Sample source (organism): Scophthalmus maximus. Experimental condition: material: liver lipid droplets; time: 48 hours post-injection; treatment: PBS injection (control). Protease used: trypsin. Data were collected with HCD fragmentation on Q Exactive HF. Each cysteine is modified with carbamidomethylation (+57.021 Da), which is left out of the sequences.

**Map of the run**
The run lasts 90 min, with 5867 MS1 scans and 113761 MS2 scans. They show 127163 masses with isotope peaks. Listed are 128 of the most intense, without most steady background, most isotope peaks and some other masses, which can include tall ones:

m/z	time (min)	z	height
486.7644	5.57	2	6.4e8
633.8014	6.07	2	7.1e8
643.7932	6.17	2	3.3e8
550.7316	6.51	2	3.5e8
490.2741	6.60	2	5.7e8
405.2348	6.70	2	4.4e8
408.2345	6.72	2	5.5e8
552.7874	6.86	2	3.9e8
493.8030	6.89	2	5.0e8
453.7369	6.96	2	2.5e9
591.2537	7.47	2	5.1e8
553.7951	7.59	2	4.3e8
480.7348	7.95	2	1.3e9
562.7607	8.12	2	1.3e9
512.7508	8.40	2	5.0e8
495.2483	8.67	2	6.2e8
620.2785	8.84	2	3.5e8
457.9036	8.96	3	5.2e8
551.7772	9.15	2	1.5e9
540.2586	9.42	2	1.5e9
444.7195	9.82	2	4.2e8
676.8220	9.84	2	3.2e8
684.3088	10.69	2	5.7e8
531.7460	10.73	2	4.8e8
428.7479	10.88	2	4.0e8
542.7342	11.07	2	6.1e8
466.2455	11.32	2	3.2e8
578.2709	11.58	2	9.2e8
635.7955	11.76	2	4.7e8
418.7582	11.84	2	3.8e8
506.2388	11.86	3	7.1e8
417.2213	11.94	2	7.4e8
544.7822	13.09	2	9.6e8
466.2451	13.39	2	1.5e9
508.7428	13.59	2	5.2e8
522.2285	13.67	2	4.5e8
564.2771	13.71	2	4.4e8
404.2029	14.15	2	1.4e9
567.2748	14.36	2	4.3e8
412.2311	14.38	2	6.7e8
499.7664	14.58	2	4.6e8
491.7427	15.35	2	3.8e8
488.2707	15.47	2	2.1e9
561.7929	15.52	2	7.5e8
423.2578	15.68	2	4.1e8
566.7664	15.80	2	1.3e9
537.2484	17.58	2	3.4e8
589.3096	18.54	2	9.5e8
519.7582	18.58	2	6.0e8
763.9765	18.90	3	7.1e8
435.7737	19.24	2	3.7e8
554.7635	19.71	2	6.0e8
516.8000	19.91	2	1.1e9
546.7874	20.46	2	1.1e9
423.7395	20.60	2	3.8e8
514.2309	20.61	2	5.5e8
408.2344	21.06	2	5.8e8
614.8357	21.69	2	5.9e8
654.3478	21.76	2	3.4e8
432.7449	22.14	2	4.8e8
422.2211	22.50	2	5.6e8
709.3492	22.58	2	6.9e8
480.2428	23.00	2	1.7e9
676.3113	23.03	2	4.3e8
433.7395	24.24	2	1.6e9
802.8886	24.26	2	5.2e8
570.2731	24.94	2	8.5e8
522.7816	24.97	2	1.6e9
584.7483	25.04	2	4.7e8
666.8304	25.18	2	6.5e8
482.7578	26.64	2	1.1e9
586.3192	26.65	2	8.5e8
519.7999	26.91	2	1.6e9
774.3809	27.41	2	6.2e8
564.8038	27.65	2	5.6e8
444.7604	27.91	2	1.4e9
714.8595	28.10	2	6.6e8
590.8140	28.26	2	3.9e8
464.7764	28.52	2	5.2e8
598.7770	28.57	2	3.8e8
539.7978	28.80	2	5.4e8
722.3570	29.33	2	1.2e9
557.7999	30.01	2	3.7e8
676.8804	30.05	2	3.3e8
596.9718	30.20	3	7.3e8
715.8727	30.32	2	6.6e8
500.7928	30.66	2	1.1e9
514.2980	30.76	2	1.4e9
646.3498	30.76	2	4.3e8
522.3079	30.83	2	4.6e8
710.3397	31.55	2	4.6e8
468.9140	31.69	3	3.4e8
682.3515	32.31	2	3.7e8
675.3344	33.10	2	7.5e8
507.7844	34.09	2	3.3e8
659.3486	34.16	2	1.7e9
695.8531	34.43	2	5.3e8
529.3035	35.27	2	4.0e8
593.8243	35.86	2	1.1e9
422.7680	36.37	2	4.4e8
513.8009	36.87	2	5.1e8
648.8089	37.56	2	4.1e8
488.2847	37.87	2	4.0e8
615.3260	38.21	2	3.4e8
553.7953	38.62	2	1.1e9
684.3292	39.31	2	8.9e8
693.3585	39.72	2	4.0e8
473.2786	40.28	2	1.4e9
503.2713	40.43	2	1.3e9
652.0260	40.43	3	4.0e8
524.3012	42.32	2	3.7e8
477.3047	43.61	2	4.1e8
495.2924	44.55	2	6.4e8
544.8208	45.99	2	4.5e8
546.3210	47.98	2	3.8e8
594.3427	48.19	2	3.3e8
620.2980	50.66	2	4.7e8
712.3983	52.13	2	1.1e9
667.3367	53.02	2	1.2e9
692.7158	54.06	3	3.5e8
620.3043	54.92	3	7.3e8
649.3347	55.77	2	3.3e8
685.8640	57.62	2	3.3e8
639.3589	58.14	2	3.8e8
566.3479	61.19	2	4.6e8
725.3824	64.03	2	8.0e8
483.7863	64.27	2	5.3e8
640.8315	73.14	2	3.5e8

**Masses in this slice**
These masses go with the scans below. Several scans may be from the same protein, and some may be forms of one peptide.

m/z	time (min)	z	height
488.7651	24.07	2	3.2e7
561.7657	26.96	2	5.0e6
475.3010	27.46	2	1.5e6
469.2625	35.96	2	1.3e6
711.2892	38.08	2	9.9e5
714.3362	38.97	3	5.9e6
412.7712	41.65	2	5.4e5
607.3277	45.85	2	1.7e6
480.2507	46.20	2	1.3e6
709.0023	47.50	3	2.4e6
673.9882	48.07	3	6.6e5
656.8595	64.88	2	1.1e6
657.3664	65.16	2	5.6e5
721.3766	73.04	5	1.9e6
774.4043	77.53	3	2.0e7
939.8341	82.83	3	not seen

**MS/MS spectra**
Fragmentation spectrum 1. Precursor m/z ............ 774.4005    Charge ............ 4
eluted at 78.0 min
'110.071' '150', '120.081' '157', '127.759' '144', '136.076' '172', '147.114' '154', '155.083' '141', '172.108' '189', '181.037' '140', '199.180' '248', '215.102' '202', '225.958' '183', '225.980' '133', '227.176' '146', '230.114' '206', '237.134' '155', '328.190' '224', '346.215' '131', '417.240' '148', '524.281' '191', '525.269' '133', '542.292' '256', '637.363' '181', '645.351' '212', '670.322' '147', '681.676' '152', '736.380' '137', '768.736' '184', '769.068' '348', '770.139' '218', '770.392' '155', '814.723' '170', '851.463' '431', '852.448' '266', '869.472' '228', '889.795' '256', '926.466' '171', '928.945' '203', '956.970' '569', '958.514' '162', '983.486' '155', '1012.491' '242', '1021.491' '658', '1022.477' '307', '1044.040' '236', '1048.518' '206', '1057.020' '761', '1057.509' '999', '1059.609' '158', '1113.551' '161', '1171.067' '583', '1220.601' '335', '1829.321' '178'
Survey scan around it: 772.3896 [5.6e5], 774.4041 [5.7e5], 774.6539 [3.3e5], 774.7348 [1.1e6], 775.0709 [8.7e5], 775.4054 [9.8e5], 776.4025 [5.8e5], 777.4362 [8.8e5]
Peptide: QATQLLVDLAEGCNTHHFTSLLDIIER 90%
Identified fragments: imm H (110.071), imm F (120.081), a2 (172.108), internal LL-CO (199.180), internal VD (215.102), internal LL (227.176), internal TQ (230.114), b5-H2O (524.281), b5-NH3 (525.269), b5 (542.292), b6-H2O (637.363), y5 (645.351), p-NH3⁴⁺ (770.139), p-NH3⁴⁺ M+1 (770.392), b8-H2O (851.463), b8-NH3 (852.448), b8 (869.472), y16²⁺ (956.970), y17-H2O²⁺ (1012.491), y17²⁺ (1021.491), y9 (1059.609), y19²⁺ (1113.551), y20²⁺ (1171.067), y21²⁺ (1220.601)

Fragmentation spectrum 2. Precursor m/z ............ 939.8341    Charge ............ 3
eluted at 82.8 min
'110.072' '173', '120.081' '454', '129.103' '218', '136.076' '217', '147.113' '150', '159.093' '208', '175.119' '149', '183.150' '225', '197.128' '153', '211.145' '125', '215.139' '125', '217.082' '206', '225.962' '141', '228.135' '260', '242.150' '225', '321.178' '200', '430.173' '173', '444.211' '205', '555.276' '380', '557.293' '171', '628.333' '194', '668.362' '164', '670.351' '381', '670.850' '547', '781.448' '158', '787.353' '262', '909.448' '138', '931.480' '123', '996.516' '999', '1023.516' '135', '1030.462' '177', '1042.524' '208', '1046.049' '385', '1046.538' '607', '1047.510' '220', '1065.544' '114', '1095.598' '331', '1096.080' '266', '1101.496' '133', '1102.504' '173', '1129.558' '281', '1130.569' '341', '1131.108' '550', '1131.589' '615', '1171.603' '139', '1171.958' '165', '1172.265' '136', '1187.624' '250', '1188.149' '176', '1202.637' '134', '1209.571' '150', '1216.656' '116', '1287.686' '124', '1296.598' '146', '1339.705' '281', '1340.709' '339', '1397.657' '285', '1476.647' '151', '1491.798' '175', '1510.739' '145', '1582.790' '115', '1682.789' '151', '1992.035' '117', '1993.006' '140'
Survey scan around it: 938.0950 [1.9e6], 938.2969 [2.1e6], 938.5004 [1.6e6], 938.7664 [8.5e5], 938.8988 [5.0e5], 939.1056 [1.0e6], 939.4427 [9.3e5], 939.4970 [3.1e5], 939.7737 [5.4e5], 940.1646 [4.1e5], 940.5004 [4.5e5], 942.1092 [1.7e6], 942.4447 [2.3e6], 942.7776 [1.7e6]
Peptide: TDVQLAVVPVLTAITSYHNYLEQSR 99%
Identified fragments: imm H (110.072), imm Y (136.076), y1 (175.119), b2 (217.082), b4 (444.211), b5 (557.293), b6 (628.333), y7 (909.448), y17²⁺ (996.516), y18²⁺ (1046.049), y19²⁺ (1095.598), y20²⁺ (1131.108), y9 (1209.571), y10 (1296.598), y11 (1397.657), y12 (1510.739), y17 (1992.035)
Another precursor seems to contribute: WENPLM[Oxidation]GWASTADPLSNM[Oxidation]LLSFSSK [z=3] - y1 (147.113), y3 (321.178), b3 (430.173), y5 (555.276), y6 (668.362), y7 (781.448), b6 (787.353), y9 (1042.524), y10 (1129.558), y12 (1339.705)

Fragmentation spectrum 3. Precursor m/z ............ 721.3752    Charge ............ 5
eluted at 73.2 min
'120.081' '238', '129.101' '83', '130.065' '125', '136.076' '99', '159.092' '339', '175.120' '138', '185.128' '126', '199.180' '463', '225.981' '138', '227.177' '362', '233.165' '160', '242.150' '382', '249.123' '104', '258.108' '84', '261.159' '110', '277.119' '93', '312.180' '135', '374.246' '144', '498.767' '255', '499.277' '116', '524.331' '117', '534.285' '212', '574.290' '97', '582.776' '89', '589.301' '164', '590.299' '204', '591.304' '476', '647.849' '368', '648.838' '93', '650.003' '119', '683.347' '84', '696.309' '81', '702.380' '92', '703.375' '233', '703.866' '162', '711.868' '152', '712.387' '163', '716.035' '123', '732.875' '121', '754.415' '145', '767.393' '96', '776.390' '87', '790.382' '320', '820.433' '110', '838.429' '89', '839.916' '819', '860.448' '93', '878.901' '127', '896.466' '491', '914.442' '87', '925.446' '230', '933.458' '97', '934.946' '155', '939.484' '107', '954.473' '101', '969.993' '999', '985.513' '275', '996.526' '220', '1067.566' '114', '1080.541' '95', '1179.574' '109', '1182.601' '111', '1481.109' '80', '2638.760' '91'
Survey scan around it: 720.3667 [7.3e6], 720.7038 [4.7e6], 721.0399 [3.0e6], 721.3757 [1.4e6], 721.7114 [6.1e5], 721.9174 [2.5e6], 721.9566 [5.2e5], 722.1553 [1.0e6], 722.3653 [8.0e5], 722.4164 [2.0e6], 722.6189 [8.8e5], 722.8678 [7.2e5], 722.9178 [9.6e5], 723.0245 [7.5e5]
Peptide: unassigned

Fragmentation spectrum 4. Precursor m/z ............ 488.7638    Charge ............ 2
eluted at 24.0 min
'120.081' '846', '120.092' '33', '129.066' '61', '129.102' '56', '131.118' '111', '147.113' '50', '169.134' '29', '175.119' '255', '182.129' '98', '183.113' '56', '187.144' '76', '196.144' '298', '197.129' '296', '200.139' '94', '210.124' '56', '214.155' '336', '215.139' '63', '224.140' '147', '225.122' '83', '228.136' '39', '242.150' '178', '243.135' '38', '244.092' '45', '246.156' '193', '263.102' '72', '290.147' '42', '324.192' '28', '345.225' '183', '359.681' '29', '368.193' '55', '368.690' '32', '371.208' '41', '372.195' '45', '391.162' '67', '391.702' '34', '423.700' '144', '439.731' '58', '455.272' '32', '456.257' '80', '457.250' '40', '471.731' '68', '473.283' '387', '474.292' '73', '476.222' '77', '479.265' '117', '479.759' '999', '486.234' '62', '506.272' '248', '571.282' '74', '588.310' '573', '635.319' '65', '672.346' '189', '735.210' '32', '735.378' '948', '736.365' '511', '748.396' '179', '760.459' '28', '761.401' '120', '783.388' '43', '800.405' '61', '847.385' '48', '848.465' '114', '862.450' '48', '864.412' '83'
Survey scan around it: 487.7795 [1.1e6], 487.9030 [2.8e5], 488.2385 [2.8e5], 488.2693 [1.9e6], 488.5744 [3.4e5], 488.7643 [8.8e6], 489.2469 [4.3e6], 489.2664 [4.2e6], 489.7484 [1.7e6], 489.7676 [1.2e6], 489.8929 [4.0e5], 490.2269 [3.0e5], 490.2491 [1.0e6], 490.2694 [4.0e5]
Peptide: QLFDQVAR 99%
Identified fragments: imm F (120.081), y1 (175.119), internal QV-CO (200.139), a2 (214.155), b2-H2O (224.140), b2-NH3 (225.122), internal QV (228.136), b2 (242.150), internal DQ (244.092), y2 (246.156), internal FD (263.102), y3 (345.225), y6-NH3²⁺ (359.681), y6²⁺ (368.193), b3-H2O (371.208), b3-NH3 (372.195), internal FDQ (391.162), y4-H2O (455.272), y4-NH3 (456.257), y4 (473.283), p-H2O²⁺ (479.759), b4-H2O (486.234), y5-NH3 (571.282), y5 (588.310), y6 (735.378), y7 (848.465)

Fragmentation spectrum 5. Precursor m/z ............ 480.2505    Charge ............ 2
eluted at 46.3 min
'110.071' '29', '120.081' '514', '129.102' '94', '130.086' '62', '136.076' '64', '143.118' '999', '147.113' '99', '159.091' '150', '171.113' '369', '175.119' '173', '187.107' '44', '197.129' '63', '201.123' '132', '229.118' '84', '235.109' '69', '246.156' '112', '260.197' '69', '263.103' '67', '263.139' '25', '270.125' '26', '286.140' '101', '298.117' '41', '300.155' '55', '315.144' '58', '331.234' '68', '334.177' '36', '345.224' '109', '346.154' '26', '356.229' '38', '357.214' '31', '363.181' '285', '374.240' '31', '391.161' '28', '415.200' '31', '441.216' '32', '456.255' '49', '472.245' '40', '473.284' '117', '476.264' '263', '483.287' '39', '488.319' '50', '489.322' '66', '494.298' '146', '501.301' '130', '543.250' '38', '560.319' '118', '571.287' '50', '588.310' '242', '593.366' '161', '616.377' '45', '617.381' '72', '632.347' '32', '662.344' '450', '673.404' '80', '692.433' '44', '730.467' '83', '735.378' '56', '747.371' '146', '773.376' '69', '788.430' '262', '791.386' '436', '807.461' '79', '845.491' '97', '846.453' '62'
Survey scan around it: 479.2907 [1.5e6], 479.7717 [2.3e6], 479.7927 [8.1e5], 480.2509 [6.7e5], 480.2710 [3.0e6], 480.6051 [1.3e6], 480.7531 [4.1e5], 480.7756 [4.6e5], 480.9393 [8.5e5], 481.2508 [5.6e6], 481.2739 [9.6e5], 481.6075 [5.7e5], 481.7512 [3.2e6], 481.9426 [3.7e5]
Relative to scan 4, this peptide measures about 17.03 Da lighter. The peaks in common include scan 4's y1, y2, y3, y4, y5 and y6.
Peptide: [Gln->pyro-Glu]-QLFDQVAR 99%
Identified fragments: imm F (120.081), y1 (175.119), a2 (197.129), y2 (246.156), y3 (345.224), internal FDQ (391.161), y4-NH3 (456.255), y4 (473.284), y5-NH3 (571.287), y5 (588.310), y6 (735.378)
Another precursor seems to contribute: GLEWIGMR [z=2] - b2 (171.113), b3 (300.155), y3 (363.181), y4 (476.264), y5 (662.344), y6 (791.386)

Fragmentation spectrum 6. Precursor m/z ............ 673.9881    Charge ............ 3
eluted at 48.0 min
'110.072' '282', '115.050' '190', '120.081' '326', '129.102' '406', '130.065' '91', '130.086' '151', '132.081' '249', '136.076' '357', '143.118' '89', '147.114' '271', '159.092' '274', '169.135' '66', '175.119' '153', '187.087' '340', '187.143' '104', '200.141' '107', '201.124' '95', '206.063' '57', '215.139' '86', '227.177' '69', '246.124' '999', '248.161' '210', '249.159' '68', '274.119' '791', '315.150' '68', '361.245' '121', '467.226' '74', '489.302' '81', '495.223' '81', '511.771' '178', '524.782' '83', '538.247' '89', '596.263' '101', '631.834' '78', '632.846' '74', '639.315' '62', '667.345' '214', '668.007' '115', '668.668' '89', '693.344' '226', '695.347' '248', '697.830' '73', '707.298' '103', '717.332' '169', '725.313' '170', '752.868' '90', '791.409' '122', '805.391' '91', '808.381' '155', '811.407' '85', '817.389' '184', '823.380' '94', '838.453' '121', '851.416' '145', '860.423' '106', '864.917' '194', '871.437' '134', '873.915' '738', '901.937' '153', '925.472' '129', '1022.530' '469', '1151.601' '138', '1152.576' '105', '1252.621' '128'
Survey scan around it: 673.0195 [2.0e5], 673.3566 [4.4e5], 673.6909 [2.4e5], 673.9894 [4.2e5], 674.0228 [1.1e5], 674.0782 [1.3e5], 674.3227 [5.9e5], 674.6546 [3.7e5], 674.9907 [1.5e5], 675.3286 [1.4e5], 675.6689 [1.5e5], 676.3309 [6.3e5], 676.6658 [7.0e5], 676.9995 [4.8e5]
Peptide: SWLEDHTEPSYWQITK 99%
Identified fragments: imm H (110.072), y1-H2O (129.102), y1-NH3 (130.086), imm Y (136.076), y1 (147.114), imm W (159.092), internal IT-CO (187.143), internal IT (215.139), a2 (246.124), y2 (248.161), b2 (274.119), y3 (361.245), y4 (489.302), internal LEDH (495.223), y8²⁺ (511.771), y11²⁺ (695.347), y12²⁺ (752.868), y13-H2O²⁺ (808.381), y13²⁺ (817.389), y6 (838.453), y14-H2O²⁺ (864.917), y14²⁺ (873.915), y7 (925.472), y8 (1022.530), y10 (1252.621)

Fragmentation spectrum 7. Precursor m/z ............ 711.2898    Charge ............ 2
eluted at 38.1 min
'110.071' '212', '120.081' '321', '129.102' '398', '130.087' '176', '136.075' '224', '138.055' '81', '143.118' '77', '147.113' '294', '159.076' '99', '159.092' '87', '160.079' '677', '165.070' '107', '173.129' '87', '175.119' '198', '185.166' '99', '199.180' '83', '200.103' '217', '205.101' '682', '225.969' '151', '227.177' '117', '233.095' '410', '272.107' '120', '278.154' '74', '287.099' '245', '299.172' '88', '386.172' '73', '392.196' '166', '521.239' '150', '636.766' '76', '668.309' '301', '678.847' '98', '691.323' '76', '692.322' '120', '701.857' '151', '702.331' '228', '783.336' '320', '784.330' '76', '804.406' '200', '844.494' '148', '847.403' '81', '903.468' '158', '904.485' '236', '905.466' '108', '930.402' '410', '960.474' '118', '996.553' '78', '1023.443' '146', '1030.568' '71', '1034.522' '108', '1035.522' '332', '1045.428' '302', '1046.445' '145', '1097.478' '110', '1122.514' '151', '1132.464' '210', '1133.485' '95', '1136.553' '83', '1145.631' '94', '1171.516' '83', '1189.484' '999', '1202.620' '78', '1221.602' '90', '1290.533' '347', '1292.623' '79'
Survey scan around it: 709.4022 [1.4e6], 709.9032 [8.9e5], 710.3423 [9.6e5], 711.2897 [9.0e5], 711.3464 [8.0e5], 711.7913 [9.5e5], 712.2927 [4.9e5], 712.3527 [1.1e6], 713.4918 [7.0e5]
Peptide: MTGSDFDFENMK 99%
Identified fragments: imm F (120.081), y1-H2O (129.102), y1-NH3 (130.087), y1 (147.113), internal TG (159.076), a2 (205.101), b2 (233.095), b3-H2O (272.107), y2 (278.154), y3 (392.196), y4 (521.239), y11-H2O²⁺ (636.766), y5 (668.309), y6 (783.336), y7 (930.402), y8 (1045.428), y9 (1132.464), y10 (1189.484), y11 (1290.533)

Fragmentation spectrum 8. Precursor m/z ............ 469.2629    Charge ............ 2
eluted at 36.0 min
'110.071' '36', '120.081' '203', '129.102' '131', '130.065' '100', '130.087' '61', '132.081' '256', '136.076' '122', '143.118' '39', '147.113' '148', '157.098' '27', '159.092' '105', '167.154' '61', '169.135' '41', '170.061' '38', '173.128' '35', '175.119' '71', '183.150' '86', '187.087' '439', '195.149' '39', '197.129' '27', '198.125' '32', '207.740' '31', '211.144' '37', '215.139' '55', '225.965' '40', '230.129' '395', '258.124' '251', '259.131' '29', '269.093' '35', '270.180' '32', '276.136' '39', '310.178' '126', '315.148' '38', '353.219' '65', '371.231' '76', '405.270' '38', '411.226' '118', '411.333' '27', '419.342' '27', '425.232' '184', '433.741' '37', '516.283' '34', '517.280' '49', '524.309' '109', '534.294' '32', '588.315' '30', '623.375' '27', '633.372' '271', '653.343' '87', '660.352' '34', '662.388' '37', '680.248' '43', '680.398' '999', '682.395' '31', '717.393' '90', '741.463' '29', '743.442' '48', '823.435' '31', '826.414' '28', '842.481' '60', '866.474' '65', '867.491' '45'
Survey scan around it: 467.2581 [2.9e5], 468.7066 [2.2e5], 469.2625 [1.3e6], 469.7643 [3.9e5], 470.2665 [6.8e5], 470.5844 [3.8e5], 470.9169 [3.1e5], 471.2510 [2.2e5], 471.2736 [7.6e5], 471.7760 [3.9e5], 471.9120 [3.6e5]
Peptide: AWGVLTYK 99%
Identified fragments: y1-H2O (129.102), y1-NH3 (130.087), imm Y (136.076), y1 (147.113), internal GV (157.098), imm W (159.092), internal LT-H2O (197.129), internal LT (215.139), a2 (230.129), b2 (258.124), internal GVL (270.180), y2 (310.178), b3 (315.148), internal GVLT (371.231), y3 (411.226), y7-NH3²⁺ (425.232), y7²⁺ (433.741), y4 (524.309), y5 (623.375), y6-H2O (662.388), y6 (680.398), y7 (866.474)

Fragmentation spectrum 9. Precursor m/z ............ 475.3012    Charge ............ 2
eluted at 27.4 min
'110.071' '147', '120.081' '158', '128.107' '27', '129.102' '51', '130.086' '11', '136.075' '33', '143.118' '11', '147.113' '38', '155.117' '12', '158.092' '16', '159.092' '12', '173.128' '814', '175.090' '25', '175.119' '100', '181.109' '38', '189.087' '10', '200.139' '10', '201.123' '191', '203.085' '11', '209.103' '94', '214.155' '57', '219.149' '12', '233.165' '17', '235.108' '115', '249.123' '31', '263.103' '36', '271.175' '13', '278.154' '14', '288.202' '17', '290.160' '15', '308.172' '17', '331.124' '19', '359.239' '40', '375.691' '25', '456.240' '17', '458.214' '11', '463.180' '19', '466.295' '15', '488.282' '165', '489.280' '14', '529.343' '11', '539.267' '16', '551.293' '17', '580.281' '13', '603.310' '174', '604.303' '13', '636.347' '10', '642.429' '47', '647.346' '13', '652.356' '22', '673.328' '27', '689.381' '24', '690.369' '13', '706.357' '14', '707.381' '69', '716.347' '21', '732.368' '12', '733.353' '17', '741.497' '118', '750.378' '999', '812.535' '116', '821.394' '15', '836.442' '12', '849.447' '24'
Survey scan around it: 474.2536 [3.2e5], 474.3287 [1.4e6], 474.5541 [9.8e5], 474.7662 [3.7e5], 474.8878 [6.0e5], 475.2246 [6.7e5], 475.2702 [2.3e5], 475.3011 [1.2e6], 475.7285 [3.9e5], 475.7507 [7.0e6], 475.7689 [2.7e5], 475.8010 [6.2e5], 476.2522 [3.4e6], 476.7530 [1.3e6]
Peptide: HAVLQLLR 99%
Identified fragments: imm H (110.071), y1-NH3 (158.092), y1 (175.119), a2 (181.109), b2 (209.103), y2-NH3 (271.175), y2 (288.202), b3-H2O (290.160), b3 (308.172), p-H2O²⁺ (466.295), y4 (529.343), y5 (642.429), y6 (741.497), y7 (812.535)
Another precursor seems to contribute: TVFDEAIR [z=2] - b2 (201.123), y3 (359.239), y4 (488.282), y5 (603.310), y6 (750.378), y7 (849.447)

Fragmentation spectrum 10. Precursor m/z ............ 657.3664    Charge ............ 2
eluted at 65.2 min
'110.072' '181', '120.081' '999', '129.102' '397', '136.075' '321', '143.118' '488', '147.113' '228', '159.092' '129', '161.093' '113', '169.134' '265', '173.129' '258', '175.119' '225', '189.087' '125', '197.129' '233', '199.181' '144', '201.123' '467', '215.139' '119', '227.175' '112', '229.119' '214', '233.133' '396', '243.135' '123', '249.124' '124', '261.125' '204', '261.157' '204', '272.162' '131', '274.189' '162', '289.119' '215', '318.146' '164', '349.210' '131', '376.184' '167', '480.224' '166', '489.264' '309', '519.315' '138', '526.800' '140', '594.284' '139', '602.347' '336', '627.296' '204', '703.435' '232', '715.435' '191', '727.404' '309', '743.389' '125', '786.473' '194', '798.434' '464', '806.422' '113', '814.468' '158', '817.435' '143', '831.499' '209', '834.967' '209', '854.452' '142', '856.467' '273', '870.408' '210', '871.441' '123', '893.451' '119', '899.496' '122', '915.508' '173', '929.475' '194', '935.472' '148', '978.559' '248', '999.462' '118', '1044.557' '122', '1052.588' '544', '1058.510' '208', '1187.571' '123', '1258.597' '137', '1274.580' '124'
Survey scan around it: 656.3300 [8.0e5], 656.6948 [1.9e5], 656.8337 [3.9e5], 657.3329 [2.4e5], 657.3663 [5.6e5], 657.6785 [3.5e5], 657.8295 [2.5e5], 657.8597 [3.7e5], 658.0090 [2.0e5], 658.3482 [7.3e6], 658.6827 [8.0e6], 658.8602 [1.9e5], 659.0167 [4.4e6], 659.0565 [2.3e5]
Peptide: M[Oxidation]LPVLAWPDVR at M+1 35%
Identified fragments: imm W (159.092), y1 (175.119), b2-CH4SO (197.129), a2 (233.133), b2 (261.125), y2 (274.189), y9²⁺ (526.800), y6 (743.389), y7 (856.467), y9 (1052.588)

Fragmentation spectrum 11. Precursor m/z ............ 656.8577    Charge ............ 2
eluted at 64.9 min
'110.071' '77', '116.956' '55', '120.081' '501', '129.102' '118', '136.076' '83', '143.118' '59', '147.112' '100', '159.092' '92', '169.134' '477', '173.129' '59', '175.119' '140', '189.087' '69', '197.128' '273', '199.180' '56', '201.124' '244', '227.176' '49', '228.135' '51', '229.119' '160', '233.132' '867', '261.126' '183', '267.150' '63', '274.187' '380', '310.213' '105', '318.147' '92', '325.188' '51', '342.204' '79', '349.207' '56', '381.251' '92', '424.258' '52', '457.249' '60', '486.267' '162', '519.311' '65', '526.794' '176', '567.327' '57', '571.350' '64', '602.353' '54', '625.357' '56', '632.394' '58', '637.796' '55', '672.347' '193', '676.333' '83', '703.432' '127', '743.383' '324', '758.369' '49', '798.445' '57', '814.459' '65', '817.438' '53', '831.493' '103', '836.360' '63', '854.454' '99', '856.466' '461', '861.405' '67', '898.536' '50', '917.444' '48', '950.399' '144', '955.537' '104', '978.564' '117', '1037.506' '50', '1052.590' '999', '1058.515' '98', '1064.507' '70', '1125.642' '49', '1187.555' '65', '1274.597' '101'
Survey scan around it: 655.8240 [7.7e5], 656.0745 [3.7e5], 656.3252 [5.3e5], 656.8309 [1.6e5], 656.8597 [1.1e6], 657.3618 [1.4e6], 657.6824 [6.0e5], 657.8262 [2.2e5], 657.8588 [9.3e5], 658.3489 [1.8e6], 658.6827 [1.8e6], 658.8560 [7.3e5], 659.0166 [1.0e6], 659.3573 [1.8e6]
Peptide: M[Oxidation]LPVLAWPDVR 99%
Identified fragments: imm W (159.092), y1 (175.119), b2-CH4SO (197.128), a2 (233.132), b2 (261.126), y2 (274.187), internal LPV (310.213), internal PVLA (381.251), b4 (457.249), y4 (486.267), y9²⁺ (526.794), internal PVLAW (567.327), y5 (672.347), y6 (743.383), y7 (856.466), y8 (955.537), y9 (1052.590)

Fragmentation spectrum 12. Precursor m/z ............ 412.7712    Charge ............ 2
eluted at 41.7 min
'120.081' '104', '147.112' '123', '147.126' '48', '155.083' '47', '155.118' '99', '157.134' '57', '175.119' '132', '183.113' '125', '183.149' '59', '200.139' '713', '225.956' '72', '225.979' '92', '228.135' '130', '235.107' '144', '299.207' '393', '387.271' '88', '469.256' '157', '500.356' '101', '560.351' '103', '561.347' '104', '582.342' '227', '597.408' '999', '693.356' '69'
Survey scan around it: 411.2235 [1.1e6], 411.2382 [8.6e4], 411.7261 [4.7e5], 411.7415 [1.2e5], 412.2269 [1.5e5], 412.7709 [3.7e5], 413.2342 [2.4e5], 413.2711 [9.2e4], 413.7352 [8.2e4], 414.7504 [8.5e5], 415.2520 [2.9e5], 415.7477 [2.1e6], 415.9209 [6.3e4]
Peptide: NLPLLVR 95%
Identified fragments: y1 (175.119), a2 (200.139), b2 (228.135), y5²⁺ (299.207), y3 (387.271), y4 (500.356), y5 (597.408)

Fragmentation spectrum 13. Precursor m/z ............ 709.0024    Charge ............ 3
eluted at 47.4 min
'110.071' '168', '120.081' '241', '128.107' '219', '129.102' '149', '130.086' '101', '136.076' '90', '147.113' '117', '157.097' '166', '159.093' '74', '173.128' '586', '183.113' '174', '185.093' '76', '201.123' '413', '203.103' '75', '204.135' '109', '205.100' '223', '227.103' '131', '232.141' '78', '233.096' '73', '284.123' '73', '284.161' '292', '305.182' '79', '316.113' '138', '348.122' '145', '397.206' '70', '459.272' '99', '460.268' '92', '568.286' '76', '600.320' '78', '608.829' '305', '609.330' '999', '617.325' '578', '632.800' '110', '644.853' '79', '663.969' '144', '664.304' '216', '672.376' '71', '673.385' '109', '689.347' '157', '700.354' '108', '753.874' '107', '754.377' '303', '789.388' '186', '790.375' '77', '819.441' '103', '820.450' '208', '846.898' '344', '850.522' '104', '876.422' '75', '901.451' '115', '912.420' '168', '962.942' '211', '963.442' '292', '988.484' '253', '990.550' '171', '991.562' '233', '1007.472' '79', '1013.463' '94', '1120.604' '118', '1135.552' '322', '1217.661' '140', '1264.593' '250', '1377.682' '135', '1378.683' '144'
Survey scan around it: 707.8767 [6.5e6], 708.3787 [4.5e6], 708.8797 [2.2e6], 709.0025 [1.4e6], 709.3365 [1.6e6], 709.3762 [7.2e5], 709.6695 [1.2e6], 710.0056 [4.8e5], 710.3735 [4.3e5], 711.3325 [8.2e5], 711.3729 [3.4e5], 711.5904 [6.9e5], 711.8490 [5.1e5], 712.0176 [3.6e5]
Peptide: VTTMDAELEFSFHPNTTGK 99%
Identified fragments: imm H (110.071), imm F (120.081), y1-H2O (129.102), y1-NH3 (130.086), y1 (147.113), a2 (173.128), b2-H2O (183.113), internal TT-H2O (185.093), b2 (201.123), internal TT (203.103), y2 (204.135), internal TM-CO (205.100), internal TM (233.096), b3-H2O (284.161), y3 (305.182), internal DAE (316.113), internal TMD (348.122), y10²⁺ (568.286), y6 (617.325), y11²⁺ (632.800), y12²⁺ (689.347), y13²⁺ (753.874), y7 (754.377), y14²⁺ (789.388), y15²⁺ (846.898), y8 (901.451), y16²⁺ (912.420), y17²⁺ (962.942), y17²⁺ M+1 (963.442), y9 (988.484), y18²⁺ (1013.463), y10 (1135.552), y11 (1264.593), y12 (1377.682), y12 M+1 (1378.683)

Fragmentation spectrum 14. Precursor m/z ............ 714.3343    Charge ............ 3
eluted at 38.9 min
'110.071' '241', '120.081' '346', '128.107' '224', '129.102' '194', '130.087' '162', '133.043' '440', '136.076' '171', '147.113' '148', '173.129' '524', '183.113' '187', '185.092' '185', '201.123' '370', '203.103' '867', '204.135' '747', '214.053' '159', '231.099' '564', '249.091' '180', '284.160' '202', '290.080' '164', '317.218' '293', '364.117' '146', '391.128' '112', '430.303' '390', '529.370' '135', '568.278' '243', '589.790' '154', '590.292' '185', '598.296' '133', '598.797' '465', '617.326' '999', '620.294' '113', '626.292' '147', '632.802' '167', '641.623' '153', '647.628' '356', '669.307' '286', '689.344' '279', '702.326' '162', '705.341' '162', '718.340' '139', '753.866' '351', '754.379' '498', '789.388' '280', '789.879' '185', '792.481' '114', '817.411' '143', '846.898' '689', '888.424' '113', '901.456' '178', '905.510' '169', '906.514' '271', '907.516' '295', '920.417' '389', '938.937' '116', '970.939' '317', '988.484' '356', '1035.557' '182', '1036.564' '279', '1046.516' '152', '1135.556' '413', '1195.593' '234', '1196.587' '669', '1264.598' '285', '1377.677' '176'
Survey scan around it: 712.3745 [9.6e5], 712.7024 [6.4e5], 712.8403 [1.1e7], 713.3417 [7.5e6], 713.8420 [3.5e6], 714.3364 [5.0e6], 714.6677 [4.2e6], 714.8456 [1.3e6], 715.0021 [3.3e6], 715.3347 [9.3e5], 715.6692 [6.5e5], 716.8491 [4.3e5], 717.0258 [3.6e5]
Relative to scan 13, this peptide measures about 16.00 Da heavier. Shared peaks include scan 13's y10²⁺, y11, y11²⁺, y12, y12²⁺, y13²⁺, y14²⁺ and y15²⁺. Moved by the same mass, divided by the ion's charge: scan 13's y16²⁺ to 920.417, y17²⁺ to 970.939.
Peptide: VTTM[Oxidation]DAELEFSFHPNTTGK 99%
Identified fragments: imm H (110.071), imm F (120.081), y1-H2O (129.102), y1-NH3 (130.087), y1 (147.113), a2 (173.129), b2-H2O (183.113), internal TT-H2O (185.092), b2 (201.123), internal TT (203.103), y2 (204.135), internal TM[Oxidation] (249.091), b3-H2O (284.160), internal TM[Oxidation]D (364.117), y10²⁺ (568.278), y6 (617.326), y11²⁺ (632.802), y17³⁺ (647.628), y12²⁺ (689.344), y13²⁺ (753.866), y7 (754.379), y14²⁺ (789.388), y15²⁺ (846.898), y8 (901.456), y16²⁺ (920.417), y17-CH4SO²⁺ (938.937), y17²⁺ (970.939), y9 (988.484), y10 (1135.556), y11 (1264.598), y12 (1377.677)

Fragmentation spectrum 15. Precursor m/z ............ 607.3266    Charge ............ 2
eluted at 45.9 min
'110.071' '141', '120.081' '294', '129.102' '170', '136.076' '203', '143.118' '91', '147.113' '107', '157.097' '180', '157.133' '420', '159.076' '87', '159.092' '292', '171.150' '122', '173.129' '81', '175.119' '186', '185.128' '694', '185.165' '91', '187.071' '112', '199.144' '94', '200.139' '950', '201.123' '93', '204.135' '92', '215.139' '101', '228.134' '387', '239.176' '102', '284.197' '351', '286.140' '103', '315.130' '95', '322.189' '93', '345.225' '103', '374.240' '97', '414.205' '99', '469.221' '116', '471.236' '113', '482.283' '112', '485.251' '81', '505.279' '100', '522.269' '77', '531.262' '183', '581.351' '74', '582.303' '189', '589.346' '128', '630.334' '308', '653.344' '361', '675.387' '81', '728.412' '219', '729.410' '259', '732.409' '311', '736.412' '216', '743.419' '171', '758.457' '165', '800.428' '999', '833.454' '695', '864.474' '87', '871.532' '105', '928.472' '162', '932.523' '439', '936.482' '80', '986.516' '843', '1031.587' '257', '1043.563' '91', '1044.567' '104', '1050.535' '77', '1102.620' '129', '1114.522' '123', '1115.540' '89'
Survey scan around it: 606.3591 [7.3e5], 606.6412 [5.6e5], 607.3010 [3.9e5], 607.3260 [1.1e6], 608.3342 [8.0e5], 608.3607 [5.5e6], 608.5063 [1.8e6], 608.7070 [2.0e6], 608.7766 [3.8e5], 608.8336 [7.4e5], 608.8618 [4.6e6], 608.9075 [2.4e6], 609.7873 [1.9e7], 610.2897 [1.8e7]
Peptide: unknown
Seems to contain ions of: VGEQFALM[Oxidation]FR [z=2] - b2 (157.097), y1 (175.119), b3 (286.140), y2 (322.189), y3 (469.221), y4 (582.303), y5 (653.344), y7 (928.472)

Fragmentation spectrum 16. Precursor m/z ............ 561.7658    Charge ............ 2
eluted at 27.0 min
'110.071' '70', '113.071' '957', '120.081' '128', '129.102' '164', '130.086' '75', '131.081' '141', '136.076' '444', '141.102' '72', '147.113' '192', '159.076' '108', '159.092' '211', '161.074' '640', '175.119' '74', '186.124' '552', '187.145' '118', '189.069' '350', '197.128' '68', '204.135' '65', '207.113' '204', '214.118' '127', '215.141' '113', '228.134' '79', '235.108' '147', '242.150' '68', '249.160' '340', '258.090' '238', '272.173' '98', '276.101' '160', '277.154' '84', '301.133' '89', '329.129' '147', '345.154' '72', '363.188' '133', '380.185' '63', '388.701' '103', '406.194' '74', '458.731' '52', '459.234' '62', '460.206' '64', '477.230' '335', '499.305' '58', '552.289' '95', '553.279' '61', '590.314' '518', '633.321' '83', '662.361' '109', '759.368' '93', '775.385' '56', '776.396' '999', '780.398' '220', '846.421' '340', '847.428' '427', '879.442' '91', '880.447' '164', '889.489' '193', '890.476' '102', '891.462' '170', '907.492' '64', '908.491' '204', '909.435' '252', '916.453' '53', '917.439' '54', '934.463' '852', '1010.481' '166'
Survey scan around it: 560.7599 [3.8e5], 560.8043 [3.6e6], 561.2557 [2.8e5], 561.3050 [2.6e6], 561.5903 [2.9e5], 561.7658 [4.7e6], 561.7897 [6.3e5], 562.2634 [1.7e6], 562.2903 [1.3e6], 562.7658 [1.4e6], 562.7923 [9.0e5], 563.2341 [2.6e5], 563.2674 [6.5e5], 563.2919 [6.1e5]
Peptide: GMSAWLNSEK 99%
Identified fragments: y1-H2O (129.102), y1-NH3 (130.086), internal SA-CO (131.081), y1 (147.113), internal SA (159.076), imm W (159.092), a2 (161.074), b2 (189.069), internal LN (228.134), b3-H2O (258.090), b3 (276.101), b4-H2O (329.129), internal SAW (345.154), y3 (363.188), y6-NH3²⁺ (380.185), y6²⁺ (388.701), y8-H2O²⁺ (458.731), y4-NH3 (460.206), y4 (477.230), y5 (590.314), y6-NH3 (759.368), y6 (776.396), y7 (847.428), y8-H2O (916.453), y8-NH3 (917.439), y8 (934.463)

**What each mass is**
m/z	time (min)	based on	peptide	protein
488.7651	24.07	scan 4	QLFDQVAR	ezra
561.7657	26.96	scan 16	GMSAWLNSEK	ezra
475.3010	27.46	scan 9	HAVLQLLR	Tuberin (A0A2U9BR85)
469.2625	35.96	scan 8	AWGVLTYK	Putative 28S ribosomal protein S34 mitochondrial (A0A2U9CW54)
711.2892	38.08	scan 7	MTGSDFDFENMK	Rab GDP dissociation inhibitor (A0A6A4STF3)
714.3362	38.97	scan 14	VTTM[Oxidation]DAELEFSFHPNTTGK	ezra
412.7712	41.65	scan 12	NLPLLVR	Tuberin (A0A2U9BR85)
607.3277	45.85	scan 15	unlabelled	-
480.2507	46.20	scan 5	[Gln->pyro-Glu]-QLFDQVAR	ezra
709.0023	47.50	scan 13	VTTMDAELEFSFHPNTTGK	ezra
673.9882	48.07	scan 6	SWLEDHTEPSYWQITK	Putative 28S ribosomal protein S34 mitochondrial (A0A2U9CW54)
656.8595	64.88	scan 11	M[Oxidation]LPVLAWPDVR	Putative 28S ribosomal protein S34 mitochondrial (A0A2U9CW54)
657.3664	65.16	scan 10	M[Oxidation]LPVLAWPDVR at M+1 (only a guess)	Putative 28S ribosomal protein S34 mitochondrial (A0A2U9CW54), if the peptide is right
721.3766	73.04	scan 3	unlabelled	-
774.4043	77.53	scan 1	QATQLLVDLAEGCNTHHFTSLLDIIER	Tuberin (A0A2U9BR85)
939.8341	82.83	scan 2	TDVQLAVVPVLTAITSYHNYLEQSR	Tuberin (A0A2U9BR85)

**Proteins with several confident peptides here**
- Scans 1, 2, 9 and 12: 4 peptides of Tuberin (SMAX5B_007514, A0A2U9BR85). These scans cover residues 98-105, 507-533, 766-790 and 1749-1755 of its 1877 residues.
- Scans 4, 5, 13, 14 and 16: 3 peptides of Ezrin a (ezra, A0A8D3BPD3). These scans cover residues 96-122 and 141-150 of its 692 residues.
- Scans 6, 8 and 11: 3 peptides of Putative 28S ribosomal protein S34 mitochondrial (F2P81_014846, A0A2U9CW54). These scans cover residues 108-118, 143-158 and 173-180 of its 279 residues. Scan 10 may belong here too.